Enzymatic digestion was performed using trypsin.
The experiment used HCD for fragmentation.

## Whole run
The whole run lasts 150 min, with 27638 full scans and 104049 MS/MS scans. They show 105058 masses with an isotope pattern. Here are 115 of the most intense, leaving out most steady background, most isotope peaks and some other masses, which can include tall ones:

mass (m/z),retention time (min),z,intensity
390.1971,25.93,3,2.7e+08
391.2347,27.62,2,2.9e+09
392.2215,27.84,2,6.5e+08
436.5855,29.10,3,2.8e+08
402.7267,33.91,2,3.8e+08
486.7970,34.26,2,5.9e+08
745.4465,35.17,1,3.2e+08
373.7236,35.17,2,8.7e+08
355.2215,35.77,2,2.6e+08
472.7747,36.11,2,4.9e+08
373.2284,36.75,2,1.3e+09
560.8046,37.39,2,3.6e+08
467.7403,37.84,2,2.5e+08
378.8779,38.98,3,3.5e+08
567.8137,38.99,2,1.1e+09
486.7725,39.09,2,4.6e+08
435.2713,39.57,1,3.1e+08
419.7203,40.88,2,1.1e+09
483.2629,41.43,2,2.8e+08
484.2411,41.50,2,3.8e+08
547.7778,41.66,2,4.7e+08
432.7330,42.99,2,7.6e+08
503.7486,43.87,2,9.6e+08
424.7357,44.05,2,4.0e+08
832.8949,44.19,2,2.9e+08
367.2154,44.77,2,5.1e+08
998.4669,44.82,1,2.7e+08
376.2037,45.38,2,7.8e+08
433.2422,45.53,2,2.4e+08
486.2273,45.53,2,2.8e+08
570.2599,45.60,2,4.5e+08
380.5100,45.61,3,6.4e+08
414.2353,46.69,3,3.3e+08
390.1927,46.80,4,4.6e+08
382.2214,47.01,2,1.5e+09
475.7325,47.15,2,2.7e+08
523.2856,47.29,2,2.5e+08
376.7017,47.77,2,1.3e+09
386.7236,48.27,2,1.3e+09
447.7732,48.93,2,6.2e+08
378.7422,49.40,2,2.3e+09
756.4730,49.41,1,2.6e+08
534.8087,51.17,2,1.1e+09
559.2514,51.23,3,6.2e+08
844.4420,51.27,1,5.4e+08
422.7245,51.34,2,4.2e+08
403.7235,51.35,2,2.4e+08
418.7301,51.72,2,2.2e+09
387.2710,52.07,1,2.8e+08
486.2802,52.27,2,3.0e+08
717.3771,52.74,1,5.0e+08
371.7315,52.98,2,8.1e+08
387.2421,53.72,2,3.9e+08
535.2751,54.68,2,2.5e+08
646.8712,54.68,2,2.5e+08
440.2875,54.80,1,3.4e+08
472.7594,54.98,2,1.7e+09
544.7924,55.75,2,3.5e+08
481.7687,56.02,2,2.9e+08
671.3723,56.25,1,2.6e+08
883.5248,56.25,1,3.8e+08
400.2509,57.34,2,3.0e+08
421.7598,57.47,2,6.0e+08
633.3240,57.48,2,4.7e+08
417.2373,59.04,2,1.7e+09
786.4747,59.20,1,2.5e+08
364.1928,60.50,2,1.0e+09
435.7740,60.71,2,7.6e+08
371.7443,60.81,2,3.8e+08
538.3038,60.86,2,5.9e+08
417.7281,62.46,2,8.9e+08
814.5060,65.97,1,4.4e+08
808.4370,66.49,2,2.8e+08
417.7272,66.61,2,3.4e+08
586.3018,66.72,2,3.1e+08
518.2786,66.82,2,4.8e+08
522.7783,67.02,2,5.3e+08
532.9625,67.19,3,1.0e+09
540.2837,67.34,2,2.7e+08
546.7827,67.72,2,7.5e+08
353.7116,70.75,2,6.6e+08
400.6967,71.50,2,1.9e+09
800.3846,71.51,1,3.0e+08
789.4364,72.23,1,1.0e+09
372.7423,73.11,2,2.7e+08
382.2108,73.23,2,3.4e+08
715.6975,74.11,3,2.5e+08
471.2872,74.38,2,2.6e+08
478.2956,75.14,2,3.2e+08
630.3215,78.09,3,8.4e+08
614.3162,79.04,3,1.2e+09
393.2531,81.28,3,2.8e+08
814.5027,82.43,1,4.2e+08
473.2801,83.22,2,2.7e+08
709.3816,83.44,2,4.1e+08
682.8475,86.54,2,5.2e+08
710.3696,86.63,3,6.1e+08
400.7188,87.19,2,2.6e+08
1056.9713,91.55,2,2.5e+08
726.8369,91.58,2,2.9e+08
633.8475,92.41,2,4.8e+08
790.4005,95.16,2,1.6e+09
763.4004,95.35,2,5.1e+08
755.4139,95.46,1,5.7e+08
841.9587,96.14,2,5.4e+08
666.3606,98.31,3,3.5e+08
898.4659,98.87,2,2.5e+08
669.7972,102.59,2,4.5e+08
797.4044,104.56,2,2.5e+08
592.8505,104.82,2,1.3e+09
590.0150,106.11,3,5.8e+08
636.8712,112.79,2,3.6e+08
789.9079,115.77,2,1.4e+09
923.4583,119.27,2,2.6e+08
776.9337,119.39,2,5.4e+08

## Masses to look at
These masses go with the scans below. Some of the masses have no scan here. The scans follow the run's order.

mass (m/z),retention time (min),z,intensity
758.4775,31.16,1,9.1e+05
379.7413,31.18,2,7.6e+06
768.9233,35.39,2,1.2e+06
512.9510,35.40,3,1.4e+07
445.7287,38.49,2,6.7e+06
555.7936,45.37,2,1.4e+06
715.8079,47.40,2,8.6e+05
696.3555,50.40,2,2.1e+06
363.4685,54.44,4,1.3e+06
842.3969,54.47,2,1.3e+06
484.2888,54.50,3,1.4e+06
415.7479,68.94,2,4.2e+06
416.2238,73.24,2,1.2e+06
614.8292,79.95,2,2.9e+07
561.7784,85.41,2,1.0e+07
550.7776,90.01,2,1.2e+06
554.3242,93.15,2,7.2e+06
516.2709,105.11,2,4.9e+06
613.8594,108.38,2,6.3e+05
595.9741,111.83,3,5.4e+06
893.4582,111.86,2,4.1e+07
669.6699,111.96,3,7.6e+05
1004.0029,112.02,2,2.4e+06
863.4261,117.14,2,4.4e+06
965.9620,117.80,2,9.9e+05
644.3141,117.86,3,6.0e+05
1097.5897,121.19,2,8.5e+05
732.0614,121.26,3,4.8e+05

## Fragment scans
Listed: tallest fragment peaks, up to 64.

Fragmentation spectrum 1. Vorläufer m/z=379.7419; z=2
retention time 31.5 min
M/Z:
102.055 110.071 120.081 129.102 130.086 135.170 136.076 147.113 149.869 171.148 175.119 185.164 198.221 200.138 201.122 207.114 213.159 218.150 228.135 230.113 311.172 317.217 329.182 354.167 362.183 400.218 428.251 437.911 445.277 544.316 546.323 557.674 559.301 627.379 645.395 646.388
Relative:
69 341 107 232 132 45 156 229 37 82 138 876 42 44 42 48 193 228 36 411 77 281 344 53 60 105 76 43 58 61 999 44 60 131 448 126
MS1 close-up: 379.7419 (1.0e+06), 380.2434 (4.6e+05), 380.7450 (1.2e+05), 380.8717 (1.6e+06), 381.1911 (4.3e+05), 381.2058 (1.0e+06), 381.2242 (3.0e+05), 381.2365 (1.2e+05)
Assignments:
y1: 147.113
y2: 218.150
y3: 317.217
y4: 445.277
y5: 546.323
y6: 645.395
b2: 213.159
y1-H2O: 129.102
y1-NH3: 130.086
y2-H2O: 200.138
y2-NH3: 201.122
y4-NH3: 428.251
y6-H2O: 627.379
a2: 185.164
int. QV: 228.135
int. TQ: 230.113
int. VTQ-H2O: 311.172
int. VTQ: 329.182
int. TQVA: 400.218
Peptide matches:
1) IVTQVAK [99%]

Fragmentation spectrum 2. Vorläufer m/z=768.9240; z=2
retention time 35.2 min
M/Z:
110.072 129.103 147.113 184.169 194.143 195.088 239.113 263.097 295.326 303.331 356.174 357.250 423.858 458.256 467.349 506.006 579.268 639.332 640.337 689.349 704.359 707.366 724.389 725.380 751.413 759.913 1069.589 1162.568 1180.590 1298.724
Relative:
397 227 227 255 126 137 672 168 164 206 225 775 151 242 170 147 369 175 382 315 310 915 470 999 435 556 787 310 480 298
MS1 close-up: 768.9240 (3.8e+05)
Assignments:
y1: 147.113
y3: 357.250
y10: 1069.589
y12: 1298.724
b2: 239.113
b11: 1180.590
b12++: 639.332
y1-H2O: 129.103
b11-H2O: 1162.568
parent-H2O++: 759.913
imm(H): 110.072
Peptide matches:
1) HTTKPAESQSIPIK [90%]

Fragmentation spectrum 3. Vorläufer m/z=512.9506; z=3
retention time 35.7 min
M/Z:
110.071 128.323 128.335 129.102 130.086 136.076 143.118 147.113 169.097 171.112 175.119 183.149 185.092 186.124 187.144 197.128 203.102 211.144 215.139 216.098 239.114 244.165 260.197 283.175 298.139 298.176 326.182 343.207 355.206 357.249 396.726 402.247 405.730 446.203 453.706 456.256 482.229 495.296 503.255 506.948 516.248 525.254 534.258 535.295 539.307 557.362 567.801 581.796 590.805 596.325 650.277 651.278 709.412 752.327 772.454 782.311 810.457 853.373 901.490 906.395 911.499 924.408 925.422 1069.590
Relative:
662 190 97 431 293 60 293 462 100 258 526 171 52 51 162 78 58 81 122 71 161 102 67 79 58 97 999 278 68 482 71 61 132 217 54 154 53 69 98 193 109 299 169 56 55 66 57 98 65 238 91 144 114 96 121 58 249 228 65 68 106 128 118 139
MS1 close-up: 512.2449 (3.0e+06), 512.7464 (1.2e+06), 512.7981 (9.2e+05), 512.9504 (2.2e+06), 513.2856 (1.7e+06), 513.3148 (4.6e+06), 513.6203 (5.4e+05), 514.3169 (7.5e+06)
The same neutral mass as scan 2, at another charge and at about the same time. Shared peaks include that scan's b2, y1, y3 and y10.
Assignments:
y1: 147.113
y2: 260.197
y3: 357.249
y5: 557.362
y7: 772.454
y8: 901.490
y10: 1069.590
y10++: 535.295
b2: 239.114
b10++: 534.258
b11++: 590.805
y1-H2O: 129.102
y1-NH3: 130.086
b9-NH3++: 482.229
b10-H2O++: 525.254
b11-H2O++: 581.796
parent-H2O+++: 506.948
int. PAE: 298.139
int. SIP: 298.176
imm(H): 110.071
Peptide matches:
1) HTTKPAESQSIPIK [99%]

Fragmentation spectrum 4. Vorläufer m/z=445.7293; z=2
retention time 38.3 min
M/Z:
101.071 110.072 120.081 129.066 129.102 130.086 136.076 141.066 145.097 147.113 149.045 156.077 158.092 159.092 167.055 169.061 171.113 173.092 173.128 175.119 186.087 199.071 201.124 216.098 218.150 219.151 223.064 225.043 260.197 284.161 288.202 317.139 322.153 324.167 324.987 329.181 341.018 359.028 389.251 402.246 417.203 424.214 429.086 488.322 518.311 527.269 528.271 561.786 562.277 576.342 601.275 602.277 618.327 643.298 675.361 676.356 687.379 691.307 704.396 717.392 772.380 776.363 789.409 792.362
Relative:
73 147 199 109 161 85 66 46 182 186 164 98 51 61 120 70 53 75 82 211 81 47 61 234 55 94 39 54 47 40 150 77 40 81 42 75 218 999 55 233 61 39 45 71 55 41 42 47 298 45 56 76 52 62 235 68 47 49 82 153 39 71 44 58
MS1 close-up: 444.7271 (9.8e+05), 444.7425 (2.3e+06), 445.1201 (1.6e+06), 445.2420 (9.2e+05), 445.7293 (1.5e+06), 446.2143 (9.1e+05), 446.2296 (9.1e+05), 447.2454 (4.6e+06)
Assignments:
y1: 175.119
y4: 402.246
y5: 562.277
y6: 675.361
y7: 789.409
b2: 216.098
b3: 329.181
y1-NH3: 158.092
y7-NH3: 772.380
b2-NH3: 199.071
Peptide matches:
1) TNLC[+57.0215]GAVR [99%]

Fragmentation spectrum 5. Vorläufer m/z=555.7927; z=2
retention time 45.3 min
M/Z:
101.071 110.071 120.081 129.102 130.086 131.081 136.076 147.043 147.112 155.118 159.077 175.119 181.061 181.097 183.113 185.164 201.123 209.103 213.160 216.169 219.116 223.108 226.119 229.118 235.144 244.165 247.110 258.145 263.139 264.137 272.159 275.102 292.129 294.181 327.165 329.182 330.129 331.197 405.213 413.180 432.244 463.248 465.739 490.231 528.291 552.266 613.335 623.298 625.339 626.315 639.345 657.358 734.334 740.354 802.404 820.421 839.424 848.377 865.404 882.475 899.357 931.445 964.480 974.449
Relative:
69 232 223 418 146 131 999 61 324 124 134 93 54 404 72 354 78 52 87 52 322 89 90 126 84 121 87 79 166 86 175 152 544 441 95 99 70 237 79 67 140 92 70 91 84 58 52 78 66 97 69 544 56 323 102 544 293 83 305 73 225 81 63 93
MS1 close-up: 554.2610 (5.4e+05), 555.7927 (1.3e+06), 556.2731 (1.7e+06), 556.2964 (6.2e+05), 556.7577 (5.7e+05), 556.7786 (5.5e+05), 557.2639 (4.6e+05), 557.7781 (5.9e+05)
Assignments:
y1: 147.112
y4: 463.248
y5: 626.315
y6: 740.354
y7: 839.424
b2: 159.077
b3: 272.159
b9: 964.480
y1-H2O: 129.102
y1-NH3: 130.086
y2-NH3: 258.145
a2: 131.081
a3: 244.165
imm(Q): 101.071
imm(Y): 136.076
Peptide matches:
1) SAIVNYSTQK [99%]

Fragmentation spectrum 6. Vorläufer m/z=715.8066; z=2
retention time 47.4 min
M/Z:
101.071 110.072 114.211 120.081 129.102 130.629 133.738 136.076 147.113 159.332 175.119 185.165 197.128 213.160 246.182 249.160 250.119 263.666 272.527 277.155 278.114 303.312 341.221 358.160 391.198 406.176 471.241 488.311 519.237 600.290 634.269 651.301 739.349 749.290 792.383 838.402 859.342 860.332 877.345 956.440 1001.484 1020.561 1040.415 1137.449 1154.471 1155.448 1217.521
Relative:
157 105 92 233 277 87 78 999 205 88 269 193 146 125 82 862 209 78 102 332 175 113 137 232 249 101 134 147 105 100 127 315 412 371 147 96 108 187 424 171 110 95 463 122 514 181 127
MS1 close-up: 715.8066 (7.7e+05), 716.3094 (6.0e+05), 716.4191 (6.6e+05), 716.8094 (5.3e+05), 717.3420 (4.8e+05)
Assignments:
y1: 147.113
y4: 519.237
y5: 634.269
y6: 749.290
y7: 877.345
y8: 1040.415
y9: 1154.471
b2: 277.155
b3: 391.198
b9: 1155.448
y1-H2O: 129.102
y7-H2O: 859.342
y7-NH3: 860.332
b9-H2O: 1137.449
a2: 249.160
int. YN-CO: 250.119
int. YN: 278.114
imm(Q): 101.071
imm(Y): 136.076
Peptide matches:
1) LYNYQDDENEK [99%]

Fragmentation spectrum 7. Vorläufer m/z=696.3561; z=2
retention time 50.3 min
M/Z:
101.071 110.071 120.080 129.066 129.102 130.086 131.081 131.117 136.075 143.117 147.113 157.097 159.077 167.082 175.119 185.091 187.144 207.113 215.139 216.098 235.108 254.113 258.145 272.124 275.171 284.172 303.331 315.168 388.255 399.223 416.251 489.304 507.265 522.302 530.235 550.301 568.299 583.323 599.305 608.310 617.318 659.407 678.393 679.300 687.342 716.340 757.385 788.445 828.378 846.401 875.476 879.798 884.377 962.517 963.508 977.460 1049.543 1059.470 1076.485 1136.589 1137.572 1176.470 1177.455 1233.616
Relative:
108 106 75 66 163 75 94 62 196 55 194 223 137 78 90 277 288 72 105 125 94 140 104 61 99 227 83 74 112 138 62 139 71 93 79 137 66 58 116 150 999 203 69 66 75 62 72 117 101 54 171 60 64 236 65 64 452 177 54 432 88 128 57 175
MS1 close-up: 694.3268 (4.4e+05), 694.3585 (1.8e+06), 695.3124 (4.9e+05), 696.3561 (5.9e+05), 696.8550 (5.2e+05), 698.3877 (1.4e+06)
Assignments:
y1: 147.113
y2: 275.171
y3: 388.255
y4: 489.304
y6: 659.407
y7: 788.445
y8: 875.476
y9: 962.517
y10: 1049.543
y11: 1136.589
y12: 1233.616
y12++: 617.318
b2: 159.077
y1-H2O: 129.102
y1-NH3: 130.086
y2-NH3: 258.145
y12-H2O++: 608.310
a2: 131.081
parent-H2O++: 687.342
int. PS-CO: 157.097
int. PS-H2O: 167.082
int. PS: 185.091
int. LT-CO: 187.144
int. LT: 215.139
int. PSS-H2O: 254.113
int. PSS: 272.124
imm(Q): 101.071
Peptide matches:
1) GTPSSSSEGLTIQK [99%]

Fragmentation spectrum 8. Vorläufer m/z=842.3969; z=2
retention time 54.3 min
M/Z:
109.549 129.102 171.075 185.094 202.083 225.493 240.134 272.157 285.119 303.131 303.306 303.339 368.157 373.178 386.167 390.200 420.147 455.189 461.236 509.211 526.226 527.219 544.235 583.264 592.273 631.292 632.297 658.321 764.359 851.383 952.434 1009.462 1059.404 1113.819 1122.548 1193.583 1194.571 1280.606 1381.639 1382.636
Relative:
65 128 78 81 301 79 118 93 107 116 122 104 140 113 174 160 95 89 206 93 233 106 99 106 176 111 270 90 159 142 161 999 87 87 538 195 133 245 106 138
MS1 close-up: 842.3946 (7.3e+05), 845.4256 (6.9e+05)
Assignments:
y3: 390.200
y4: 461.236
y5: 592.273
y7: 764.359
y8: 851.383
y9: 952.434
y10: 1009.462
y11: 1122.548
y12: 1193.583
y13: 1280.606
y14: 1381.639
b2: 202.083
b3: 303.131
y1-H2O: 129.102
y3-NH3: 373.178
y13-NH3++: 632.297
b3-H2O: 285.119
b4-H2O: 386.167
b6-H2O: 544.235
y14 M+1: 1382.636
Peptide matches:
1) SNTTSALGTSTAMANEK [99%]

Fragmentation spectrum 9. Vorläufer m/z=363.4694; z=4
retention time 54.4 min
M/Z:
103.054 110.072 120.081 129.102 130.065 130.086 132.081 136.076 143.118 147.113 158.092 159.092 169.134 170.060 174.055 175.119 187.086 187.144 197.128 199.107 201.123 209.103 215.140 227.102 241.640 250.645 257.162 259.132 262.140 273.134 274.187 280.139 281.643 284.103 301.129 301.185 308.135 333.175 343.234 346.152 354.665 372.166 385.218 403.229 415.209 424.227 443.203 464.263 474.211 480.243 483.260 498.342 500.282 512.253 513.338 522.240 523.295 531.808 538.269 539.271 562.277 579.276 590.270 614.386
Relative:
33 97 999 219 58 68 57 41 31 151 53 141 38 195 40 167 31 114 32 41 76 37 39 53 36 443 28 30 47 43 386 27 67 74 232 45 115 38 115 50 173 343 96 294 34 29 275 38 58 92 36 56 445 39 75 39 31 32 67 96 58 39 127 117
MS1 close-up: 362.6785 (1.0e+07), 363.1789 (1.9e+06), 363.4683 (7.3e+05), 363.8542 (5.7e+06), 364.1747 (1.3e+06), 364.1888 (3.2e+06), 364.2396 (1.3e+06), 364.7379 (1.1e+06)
Assignments:
y1: 147.113
y6++: 301.185
y10++: 531.808
y1-H2O: 129.102
y1-NH3: 130.086
y2-NH3: 201.123
y10-NH3++: 523.295
imm(H): 110.072
imm(F): 120.081
Peptide matches:
1) FLKPLNHLQAAAK [90%]

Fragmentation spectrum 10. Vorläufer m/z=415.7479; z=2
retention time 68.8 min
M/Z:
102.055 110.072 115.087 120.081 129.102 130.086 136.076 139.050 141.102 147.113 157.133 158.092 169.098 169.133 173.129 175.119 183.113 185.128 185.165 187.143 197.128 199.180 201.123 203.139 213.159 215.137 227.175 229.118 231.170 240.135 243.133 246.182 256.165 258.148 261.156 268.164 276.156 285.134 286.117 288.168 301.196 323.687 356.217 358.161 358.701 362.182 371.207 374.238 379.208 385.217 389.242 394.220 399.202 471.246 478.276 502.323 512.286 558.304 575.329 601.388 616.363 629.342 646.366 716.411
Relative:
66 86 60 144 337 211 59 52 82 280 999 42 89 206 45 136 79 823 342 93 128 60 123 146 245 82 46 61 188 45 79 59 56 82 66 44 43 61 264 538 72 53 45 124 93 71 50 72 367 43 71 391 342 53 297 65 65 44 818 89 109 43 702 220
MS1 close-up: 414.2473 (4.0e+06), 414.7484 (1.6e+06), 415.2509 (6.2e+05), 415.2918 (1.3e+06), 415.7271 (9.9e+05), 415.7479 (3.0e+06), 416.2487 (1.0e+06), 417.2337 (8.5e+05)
Assignments:
y1: 175.119
y3: 379.208
y4: 478.276
y5: 575.329
y5++: 288.168
y6: 646.366
y6++: 323.687
b2: 185.128
b3: 256.165
y1-NH3: 158.092
y3-NH3: 362.182
y5-NH3: 558.304
y6-NH3: 629.342
a2: 157.133
int. AP-CO: 141.102
int. AP: 169.098
int. PV-CO: 169.133
int. PV: 197.128
int. APV: 268.164
imm(F): 120.081
Peptide matches:
1) AIAPVFGR [99%]

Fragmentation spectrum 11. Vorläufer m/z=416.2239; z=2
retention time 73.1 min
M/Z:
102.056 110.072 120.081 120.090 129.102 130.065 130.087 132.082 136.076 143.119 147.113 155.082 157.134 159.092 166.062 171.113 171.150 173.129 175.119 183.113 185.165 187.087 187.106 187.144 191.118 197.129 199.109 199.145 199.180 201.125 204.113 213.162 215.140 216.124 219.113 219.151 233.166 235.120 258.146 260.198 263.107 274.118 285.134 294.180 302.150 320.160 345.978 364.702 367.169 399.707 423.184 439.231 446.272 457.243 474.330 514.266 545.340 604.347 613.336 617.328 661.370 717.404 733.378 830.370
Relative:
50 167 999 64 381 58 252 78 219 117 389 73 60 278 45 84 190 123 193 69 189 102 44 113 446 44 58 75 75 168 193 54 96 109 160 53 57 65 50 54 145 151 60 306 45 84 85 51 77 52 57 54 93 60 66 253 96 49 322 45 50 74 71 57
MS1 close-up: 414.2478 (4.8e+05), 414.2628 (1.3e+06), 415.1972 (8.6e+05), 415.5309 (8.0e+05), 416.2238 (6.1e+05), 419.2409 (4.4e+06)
Assignments:
y1: 147.113
y2: 294.180
y3: 457.243
y4: 514.266
y5: 613.336
b2: 219.113
y1-H2O: 129.102
y1-NH3: 130.087
y3-H2O: 439.231
a2: 191.118
int. VGY: 320.160
imm(F): 120.081
imm(Y): 136.076
Peptide matches:
1) AFVGYFK [98%]

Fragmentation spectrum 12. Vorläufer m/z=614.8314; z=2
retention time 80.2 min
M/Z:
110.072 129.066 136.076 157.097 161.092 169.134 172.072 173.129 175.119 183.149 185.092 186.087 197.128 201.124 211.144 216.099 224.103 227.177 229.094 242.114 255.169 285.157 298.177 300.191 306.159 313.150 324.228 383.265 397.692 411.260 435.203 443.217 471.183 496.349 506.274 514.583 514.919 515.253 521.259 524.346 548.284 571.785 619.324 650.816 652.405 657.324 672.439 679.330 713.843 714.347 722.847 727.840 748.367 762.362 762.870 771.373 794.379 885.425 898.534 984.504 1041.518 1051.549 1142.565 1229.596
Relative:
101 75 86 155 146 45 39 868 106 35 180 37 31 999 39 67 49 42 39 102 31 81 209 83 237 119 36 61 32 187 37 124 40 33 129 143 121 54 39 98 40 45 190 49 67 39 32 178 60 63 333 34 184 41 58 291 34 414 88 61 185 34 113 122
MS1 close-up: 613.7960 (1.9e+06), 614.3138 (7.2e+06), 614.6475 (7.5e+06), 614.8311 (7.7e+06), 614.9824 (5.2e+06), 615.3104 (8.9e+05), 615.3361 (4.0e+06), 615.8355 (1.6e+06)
Assignments: none made
Peptide matches: not identified

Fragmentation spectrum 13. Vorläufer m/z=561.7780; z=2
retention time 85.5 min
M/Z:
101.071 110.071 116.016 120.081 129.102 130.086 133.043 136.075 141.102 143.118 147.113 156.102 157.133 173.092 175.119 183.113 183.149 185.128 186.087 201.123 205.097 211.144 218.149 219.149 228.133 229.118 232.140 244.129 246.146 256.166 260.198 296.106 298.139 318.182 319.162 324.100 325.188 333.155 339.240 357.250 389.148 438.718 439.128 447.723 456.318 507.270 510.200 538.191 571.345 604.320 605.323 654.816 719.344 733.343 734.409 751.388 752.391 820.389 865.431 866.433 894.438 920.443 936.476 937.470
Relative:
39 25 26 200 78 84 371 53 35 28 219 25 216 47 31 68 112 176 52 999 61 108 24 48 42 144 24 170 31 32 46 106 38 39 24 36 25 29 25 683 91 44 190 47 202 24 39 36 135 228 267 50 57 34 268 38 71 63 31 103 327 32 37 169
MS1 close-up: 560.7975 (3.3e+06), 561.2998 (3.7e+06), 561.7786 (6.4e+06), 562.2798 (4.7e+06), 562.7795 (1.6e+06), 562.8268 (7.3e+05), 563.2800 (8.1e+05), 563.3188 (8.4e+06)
Assignments:
y1: 147.113
y2: 260.198
y3: 357.250
y4: 456.318
y5: 571.345
y6: 734.409
y7: 894.438
y7++: 447.723
b2: 229.118
b3: 389.148
y1-H2O: 129.102
y1-NH3: 130.086
y3-H2O: 339.240
y7-H2O++: 438.718
a2: 201.123
int. PI-CO: 183.149
int. PI: 211.144
int. C[+57.0215]Y-CO: 296.106
int. C[+57.0215]Y: 324.100
int. C[+57.0215]YD: 439.128
imm(C(cam)): 133.043
imm(Y): 136.075
Peptide matches:
1) DLC[+57.0215]YDVPIK [99%]

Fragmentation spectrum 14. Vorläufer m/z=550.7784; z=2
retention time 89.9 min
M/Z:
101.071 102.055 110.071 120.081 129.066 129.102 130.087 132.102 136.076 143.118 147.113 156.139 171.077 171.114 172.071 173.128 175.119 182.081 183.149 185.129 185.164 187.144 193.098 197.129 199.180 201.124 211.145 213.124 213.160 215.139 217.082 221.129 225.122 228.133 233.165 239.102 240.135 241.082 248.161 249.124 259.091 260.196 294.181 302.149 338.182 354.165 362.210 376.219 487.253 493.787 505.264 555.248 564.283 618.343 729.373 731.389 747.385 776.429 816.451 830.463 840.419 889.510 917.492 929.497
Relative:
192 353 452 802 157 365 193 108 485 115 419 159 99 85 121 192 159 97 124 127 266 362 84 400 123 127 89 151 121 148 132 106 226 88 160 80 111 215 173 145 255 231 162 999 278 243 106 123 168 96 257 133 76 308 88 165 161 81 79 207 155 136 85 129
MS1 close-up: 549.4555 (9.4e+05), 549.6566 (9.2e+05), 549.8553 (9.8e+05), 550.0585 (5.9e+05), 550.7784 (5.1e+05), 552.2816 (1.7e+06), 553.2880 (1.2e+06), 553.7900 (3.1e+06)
Assignments:
y1: 147.113
y2: 248.161
y3: 376.219
y4: 505.264
y5: 618.343
y6: 747.385
b2: 225.122
b3: 354.165
y1-H2O: 129.102
y1-NH3: 130.087
y4-H2O: 487.253
y6-H2O: 729.373
a2: 197.129
imm(Q): 101.071
imm(E): 102.055
Peptide matches:
1) [-17.0265]-QLEELEQTK [99%]

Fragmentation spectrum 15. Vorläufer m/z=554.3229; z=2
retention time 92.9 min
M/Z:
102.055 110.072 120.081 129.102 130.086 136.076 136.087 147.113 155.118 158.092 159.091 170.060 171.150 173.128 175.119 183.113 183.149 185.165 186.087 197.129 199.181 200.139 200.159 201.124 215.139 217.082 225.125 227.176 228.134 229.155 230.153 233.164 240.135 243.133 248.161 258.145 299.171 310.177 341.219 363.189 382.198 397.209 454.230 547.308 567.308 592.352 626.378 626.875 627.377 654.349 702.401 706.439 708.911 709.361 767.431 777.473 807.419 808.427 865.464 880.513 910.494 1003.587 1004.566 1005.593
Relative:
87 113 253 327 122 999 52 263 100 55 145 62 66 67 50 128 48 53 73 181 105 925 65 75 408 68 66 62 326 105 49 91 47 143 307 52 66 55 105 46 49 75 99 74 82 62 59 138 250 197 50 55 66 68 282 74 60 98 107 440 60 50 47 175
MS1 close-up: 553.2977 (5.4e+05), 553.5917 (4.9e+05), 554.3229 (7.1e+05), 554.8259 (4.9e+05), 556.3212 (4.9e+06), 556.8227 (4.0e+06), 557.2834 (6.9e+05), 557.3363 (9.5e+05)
Assignments:
y1: 147.113
y2: 310.177
y3: 397.209
y4: 454.230
y6: 654.349
y7: 767.431
y8: 880.513
b2: 228.134
b3: 341.219
y1-H2O: 129.102
y1-NH3: 130.086
a2: 200.139
int. LS-CO: 173.128
int. LS-H2O: 183.113
int. IL-CO: 199.181
int. LS: 201.124
int. IL: 227.176
int. SIG-H2O: 240.135
int. SIG: 258.145
imm(Y): 136.076
Peptide matches:
1) NILLSIGSYK [99%]

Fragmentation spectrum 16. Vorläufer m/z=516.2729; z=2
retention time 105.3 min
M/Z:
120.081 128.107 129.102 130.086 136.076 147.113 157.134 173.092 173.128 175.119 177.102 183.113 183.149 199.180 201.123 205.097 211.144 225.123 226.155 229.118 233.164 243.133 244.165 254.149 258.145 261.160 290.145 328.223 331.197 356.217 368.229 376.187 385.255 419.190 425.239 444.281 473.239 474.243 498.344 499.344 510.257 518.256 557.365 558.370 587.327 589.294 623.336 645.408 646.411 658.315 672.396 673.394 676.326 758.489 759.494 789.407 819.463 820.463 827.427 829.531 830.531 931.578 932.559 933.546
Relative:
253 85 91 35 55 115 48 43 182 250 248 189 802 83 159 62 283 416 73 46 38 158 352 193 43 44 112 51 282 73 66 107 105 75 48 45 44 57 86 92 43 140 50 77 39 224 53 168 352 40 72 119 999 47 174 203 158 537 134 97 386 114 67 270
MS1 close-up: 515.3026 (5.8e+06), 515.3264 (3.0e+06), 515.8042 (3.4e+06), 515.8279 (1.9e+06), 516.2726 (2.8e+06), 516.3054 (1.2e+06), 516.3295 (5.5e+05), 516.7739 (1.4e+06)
Assignments:
y1: 175.119
y2: 290.145
y3: 419.190
y4: 518.256
y5: 589.294
y6: 676.326
y7: 789.407
b2: 243.133
b3: 356.217
y6-H2O: 658.315
b2-H2O: 225.123
b4-H2O: 425.239
a3: 328.223
int. SAV: 258.145
Peptide matches:
1) [+42.0106]-SLISAVEDR [99%]

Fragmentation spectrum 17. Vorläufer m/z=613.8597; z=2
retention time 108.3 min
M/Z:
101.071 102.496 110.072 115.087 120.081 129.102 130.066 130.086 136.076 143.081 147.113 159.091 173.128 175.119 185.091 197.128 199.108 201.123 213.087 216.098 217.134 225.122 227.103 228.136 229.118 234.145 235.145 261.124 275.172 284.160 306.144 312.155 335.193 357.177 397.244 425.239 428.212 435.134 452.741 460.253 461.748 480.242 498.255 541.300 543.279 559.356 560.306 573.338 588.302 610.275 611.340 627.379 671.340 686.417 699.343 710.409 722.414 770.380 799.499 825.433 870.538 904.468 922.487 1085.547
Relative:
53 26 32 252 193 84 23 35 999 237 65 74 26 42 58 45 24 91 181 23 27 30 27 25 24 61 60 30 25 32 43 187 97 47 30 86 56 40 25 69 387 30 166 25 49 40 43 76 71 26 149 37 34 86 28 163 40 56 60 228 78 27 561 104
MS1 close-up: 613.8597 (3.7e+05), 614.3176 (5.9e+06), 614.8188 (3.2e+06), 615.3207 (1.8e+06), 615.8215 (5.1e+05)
Assignments:
y1: 175.119
y4: 460.253
y5: 573.338
y6: 686.417
y7: 799.499
y8: 870.538
b2: 229.118
b3: 357.177
b4: 428.212
b5: 541.300
a2: 201.123
imm(Q): 101.071
Peptide matches:
1) DLQALILSPTR [90%]

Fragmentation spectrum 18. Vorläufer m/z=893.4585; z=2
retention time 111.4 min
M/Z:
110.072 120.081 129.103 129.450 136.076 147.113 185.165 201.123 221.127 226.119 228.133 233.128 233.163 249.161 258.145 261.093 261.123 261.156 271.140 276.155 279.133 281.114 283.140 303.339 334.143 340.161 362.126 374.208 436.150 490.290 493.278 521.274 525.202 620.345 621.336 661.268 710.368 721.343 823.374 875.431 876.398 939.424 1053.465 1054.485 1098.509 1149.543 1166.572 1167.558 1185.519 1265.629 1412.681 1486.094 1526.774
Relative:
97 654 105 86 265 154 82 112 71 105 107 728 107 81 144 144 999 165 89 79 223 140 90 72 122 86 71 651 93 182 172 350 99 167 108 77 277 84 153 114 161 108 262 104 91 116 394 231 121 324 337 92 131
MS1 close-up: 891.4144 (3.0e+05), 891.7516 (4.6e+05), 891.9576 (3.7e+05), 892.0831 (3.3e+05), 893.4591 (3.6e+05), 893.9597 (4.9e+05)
Assignments:
y1: 147.113
y2: 276.155
y4: 490.290
y6: 710.368
y8: 939.424
y9: 1053.465
y10: 1166.572
y11: 1265.629
y12: 1412.681
b2: 261.123
b3: 374.208
b4: 521.274
b5: 620.345
y1-H2O: 129.103
y2-H2O: 258.145
y10-NH3: 1149.543
a2: 233.128
a4: 493.278
int. LN: 228.133
imm(F): 120.081
imm(Y): 136.076
Peptide matches:
1) PYLFVLNNDGYTIEK [99%]

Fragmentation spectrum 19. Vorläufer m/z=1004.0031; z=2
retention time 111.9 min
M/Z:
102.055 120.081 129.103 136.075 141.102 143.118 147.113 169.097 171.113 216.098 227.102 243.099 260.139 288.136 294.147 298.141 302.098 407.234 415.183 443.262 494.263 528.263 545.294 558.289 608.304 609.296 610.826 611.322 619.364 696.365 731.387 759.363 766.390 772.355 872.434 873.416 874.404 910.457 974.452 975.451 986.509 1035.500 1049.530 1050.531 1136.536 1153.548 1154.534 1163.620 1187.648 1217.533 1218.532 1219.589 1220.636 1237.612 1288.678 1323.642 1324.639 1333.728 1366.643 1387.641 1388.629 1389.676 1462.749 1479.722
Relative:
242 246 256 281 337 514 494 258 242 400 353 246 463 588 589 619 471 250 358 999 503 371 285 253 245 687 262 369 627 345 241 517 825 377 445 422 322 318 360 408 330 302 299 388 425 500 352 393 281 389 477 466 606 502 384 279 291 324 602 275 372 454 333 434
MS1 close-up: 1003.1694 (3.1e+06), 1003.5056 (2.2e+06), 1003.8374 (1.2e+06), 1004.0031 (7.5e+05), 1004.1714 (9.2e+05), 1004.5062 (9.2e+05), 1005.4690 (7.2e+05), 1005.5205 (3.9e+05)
Assignments:
y1: 147.113
y4: 443.262
y5: 558.289
y7: 759.363
y8: 872.434
y9: 1035.500
y10: 1136.536
y11: 1237.612
y12: 1366.643
y13: 1479.722
b3: 302.098
b4: 415.183
b5: 528.263
y1-H2O: 129.103
y11-H2O: 1219.589
imm(E): 102.055
imm(Y): 136.075
Peptide matches:
1) DGELLLETTYLSNDPAQK [99%]

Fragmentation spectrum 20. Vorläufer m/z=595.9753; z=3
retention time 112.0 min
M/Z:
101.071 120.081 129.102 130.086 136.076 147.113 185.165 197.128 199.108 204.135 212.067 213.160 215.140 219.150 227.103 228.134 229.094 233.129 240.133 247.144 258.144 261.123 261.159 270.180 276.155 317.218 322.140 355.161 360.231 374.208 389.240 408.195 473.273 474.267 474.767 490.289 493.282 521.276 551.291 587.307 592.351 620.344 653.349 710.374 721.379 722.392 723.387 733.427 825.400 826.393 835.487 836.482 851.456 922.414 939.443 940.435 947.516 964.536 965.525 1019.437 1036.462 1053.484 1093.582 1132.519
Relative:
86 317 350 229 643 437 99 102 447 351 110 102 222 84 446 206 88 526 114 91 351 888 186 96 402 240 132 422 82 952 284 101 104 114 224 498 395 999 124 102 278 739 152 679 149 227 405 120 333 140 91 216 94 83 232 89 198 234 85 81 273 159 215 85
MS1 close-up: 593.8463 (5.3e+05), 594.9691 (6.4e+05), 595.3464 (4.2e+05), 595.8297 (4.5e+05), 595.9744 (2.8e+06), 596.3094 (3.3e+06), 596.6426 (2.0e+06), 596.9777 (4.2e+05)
The same neutral mass as scan 18, at another charge. Recurring here: scan 18's b4, b5, y1, y2, y4, y6, y8 and y9.
Assignments:
y1: 147.113
y2: 276.155
y3: 389.240
y4: 490.289
y5: 653.349
y6: 710.374
y7: 825.400
y8: 939.443
y9: 1053.484
b2: 261.123
b3: 374.208
b4: 521.276
b5: 620.344
b6: 733.427
y1-H2O: 129.102
y1-NH3: 130.086
y2-H2O: 258.144
y8-NH3: 922.414
y9-NH3: 1036.462
a2: 233.129
a4: 493.282
a5: 592.351
int. VL-CO: 185.165
int. TI-H2O: 197.128
int. VL: 213.160
int. TI: 215.140
int. FV-CO: 219.150
int. LN: 228.134
int. NN: 229.094
int. FV: 247.144
int. LF: 261.159
int. GYT: 322.140
int. LFV: 360.231
imm(F): 120.081
imm(Y): 136.076
Peptide matches:
1) PYLFVLNNDGYTIEK [99%]

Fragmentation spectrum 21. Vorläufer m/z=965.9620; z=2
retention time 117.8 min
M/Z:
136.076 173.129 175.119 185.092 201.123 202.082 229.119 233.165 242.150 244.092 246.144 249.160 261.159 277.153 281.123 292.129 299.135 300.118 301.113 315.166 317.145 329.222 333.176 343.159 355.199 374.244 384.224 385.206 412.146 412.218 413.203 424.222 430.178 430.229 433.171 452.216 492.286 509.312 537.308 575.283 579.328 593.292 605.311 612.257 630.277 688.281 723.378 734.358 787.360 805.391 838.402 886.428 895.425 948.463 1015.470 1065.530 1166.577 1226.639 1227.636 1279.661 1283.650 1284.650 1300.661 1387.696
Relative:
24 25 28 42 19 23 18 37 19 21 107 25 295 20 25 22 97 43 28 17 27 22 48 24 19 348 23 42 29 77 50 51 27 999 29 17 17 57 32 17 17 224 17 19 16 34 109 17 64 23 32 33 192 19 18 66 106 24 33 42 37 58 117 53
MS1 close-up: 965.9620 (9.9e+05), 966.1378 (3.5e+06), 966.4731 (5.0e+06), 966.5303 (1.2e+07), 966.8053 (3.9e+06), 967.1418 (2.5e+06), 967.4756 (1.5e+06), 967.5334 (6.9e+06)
Assignments:
y5: 605.311
y6: 734.358
y7: 805.391
y12: 1300.661
y13: 1387.696
b6: 630.277
y11-H2O++: 593.292
y12-NH3: 1283.650
b4-H2O: 412.146
b6-H2O: 612.257
y12-NH3 M+1: 1284.650
Peptide matches:
1) EGDQLSPGEVIAEIETDK at M+1 [70%]
2) something else [30%]

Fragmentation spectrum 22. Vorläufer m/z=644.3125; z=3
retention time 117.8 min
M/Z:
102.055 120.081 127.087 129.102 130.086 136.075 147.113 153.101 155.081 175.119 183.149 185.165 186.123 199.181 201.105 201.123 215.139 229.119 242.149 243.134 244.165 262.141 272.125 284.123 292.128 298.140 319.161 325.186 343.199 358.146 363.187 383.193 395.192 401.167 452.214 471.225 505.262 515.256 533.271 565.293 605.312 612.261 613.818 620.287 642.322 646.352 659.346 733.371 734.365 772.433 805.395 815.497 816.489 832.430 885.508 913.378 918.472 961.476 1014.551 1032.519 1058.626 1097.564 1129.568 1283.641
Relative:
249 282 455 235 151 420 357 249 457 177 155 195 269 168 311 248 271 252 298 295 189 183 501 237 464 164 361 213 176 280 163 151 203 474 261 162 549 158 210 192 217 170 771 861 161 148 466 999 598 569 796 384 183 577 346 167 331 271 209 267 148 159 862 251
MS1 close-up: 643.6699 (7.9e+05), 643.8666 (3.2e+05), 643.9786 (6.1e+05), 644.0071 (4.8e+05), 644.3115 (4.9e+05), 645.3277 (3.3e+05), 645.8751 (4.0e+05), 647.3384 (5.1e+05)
Assignments:
y1: 147.113
y2: 262.141
y3: 363.187
y5: 605.312
y6: 734.365
y7: 805.395
y8: 918.472
b9: 913.378
y1-H2O: 129.102
y1-NH3: 130.086
y10-NH3: 1129.568
y10-NH3++: 565.293
y12-NH3: 1283.641
y12-NH3++: 642.322
b6-H2O: 612.261
a1: 102.055
int. PGE: 284.123
int. PGEV: 383.193
Peptide matches:
1) EGDQLSPGEVIAEIETDK at M+1 [90%]

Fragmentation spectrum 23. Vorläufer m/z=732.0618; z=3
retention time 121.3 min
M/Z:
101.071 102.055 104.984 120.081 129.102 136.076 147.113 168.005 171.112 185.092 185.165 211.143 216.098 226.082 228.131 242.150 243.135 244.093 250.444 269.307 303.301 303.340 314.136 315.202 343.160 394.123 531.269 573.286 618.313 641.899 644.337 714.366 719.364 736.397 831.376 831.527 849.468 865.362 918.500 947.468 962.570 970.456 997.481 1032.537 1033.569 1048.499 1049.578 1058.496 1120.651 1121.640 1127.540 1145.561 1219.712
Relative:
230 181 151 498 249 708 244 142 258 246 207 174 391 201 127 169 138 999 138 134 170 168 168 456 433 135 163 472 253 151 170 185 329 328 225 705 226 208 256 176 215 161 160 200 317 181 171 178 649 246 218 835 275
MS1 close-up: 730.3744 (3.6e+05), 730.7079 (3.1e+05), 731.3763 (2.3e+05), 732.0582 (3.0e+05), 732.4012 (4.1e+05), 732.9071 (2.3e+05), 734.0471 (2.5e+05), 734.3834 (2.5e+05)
Assignments:
y1: 147.113
y3: 315.202
y5: 531.269
y6: 618.313
y7: 719.364
y9: 947.468
y10: 1048.499
y11: 1145.561
y11++: 573.286
b2: 185.092
b7: 736.397
b8: 849.468
b10: 1049.578
y1-H2O: 129.102
y11-H2O: 1127.540
b9-H2O: 918.500
int. PTD: 314.136
Peptide matches:
1) SPPLNLNISLPTDLTSTDPAK [99%]

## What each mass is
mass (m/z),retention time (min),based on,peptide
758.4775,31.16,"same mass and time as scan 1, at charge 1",IVTQVAK
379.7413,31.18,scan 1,IVTQVAK
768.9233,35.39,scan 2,HTTKPAESQSIPIK
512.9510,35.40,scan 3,HTTKPAESQSIPIK
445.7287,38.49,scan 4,TNLC[+57.0215]GAVR
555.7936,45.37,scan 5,SAIVNYSTQK
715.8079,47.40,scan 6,LYNYQDDENEK
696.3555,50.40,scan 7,GTPSSSSEGLTIQK
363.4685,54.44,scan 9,FLKPLNHLQAAAK
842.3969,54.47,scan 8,SNTTSALGTSTAMANEK
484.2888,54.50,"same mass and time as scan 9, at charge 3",FLKPLNHLQAAAK
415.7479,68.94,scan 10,AIAPVFGR
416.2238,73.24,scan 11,AFVGYFK
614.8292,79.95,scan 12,unknown
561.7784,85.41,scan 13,DLC[+57.0215]YDVPIK
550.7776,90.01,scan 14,[-17.0265]-QLEELEQTK
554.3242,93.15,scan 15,NILLSIGSYK
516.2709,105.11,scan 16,[+42.0106]-SLISAVEDR
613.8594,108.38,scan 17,DLQALILSPTR
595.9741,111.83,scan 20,PYLFVLNNDGYTIEK
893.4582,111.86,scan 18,PYLFVLNNDGYTIEK
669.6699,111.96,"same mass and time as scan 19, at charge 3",DGELLLETTYLSNDPAQK
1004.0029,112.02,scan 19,DGELLLETTYLSNDPAQK
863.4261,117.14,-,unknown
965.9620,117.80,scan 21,EGDQLSPGEVIAEIETDK at M+1 (uncertain)
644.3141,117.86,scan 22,EGDQLSPGEVIAEIETDK at M+1
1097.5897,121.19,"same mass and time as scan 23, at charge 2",SPPLNLNISLPTDLTSTDPAK
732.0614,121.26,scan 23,SPPLNLNISLPTDLTSTDPAK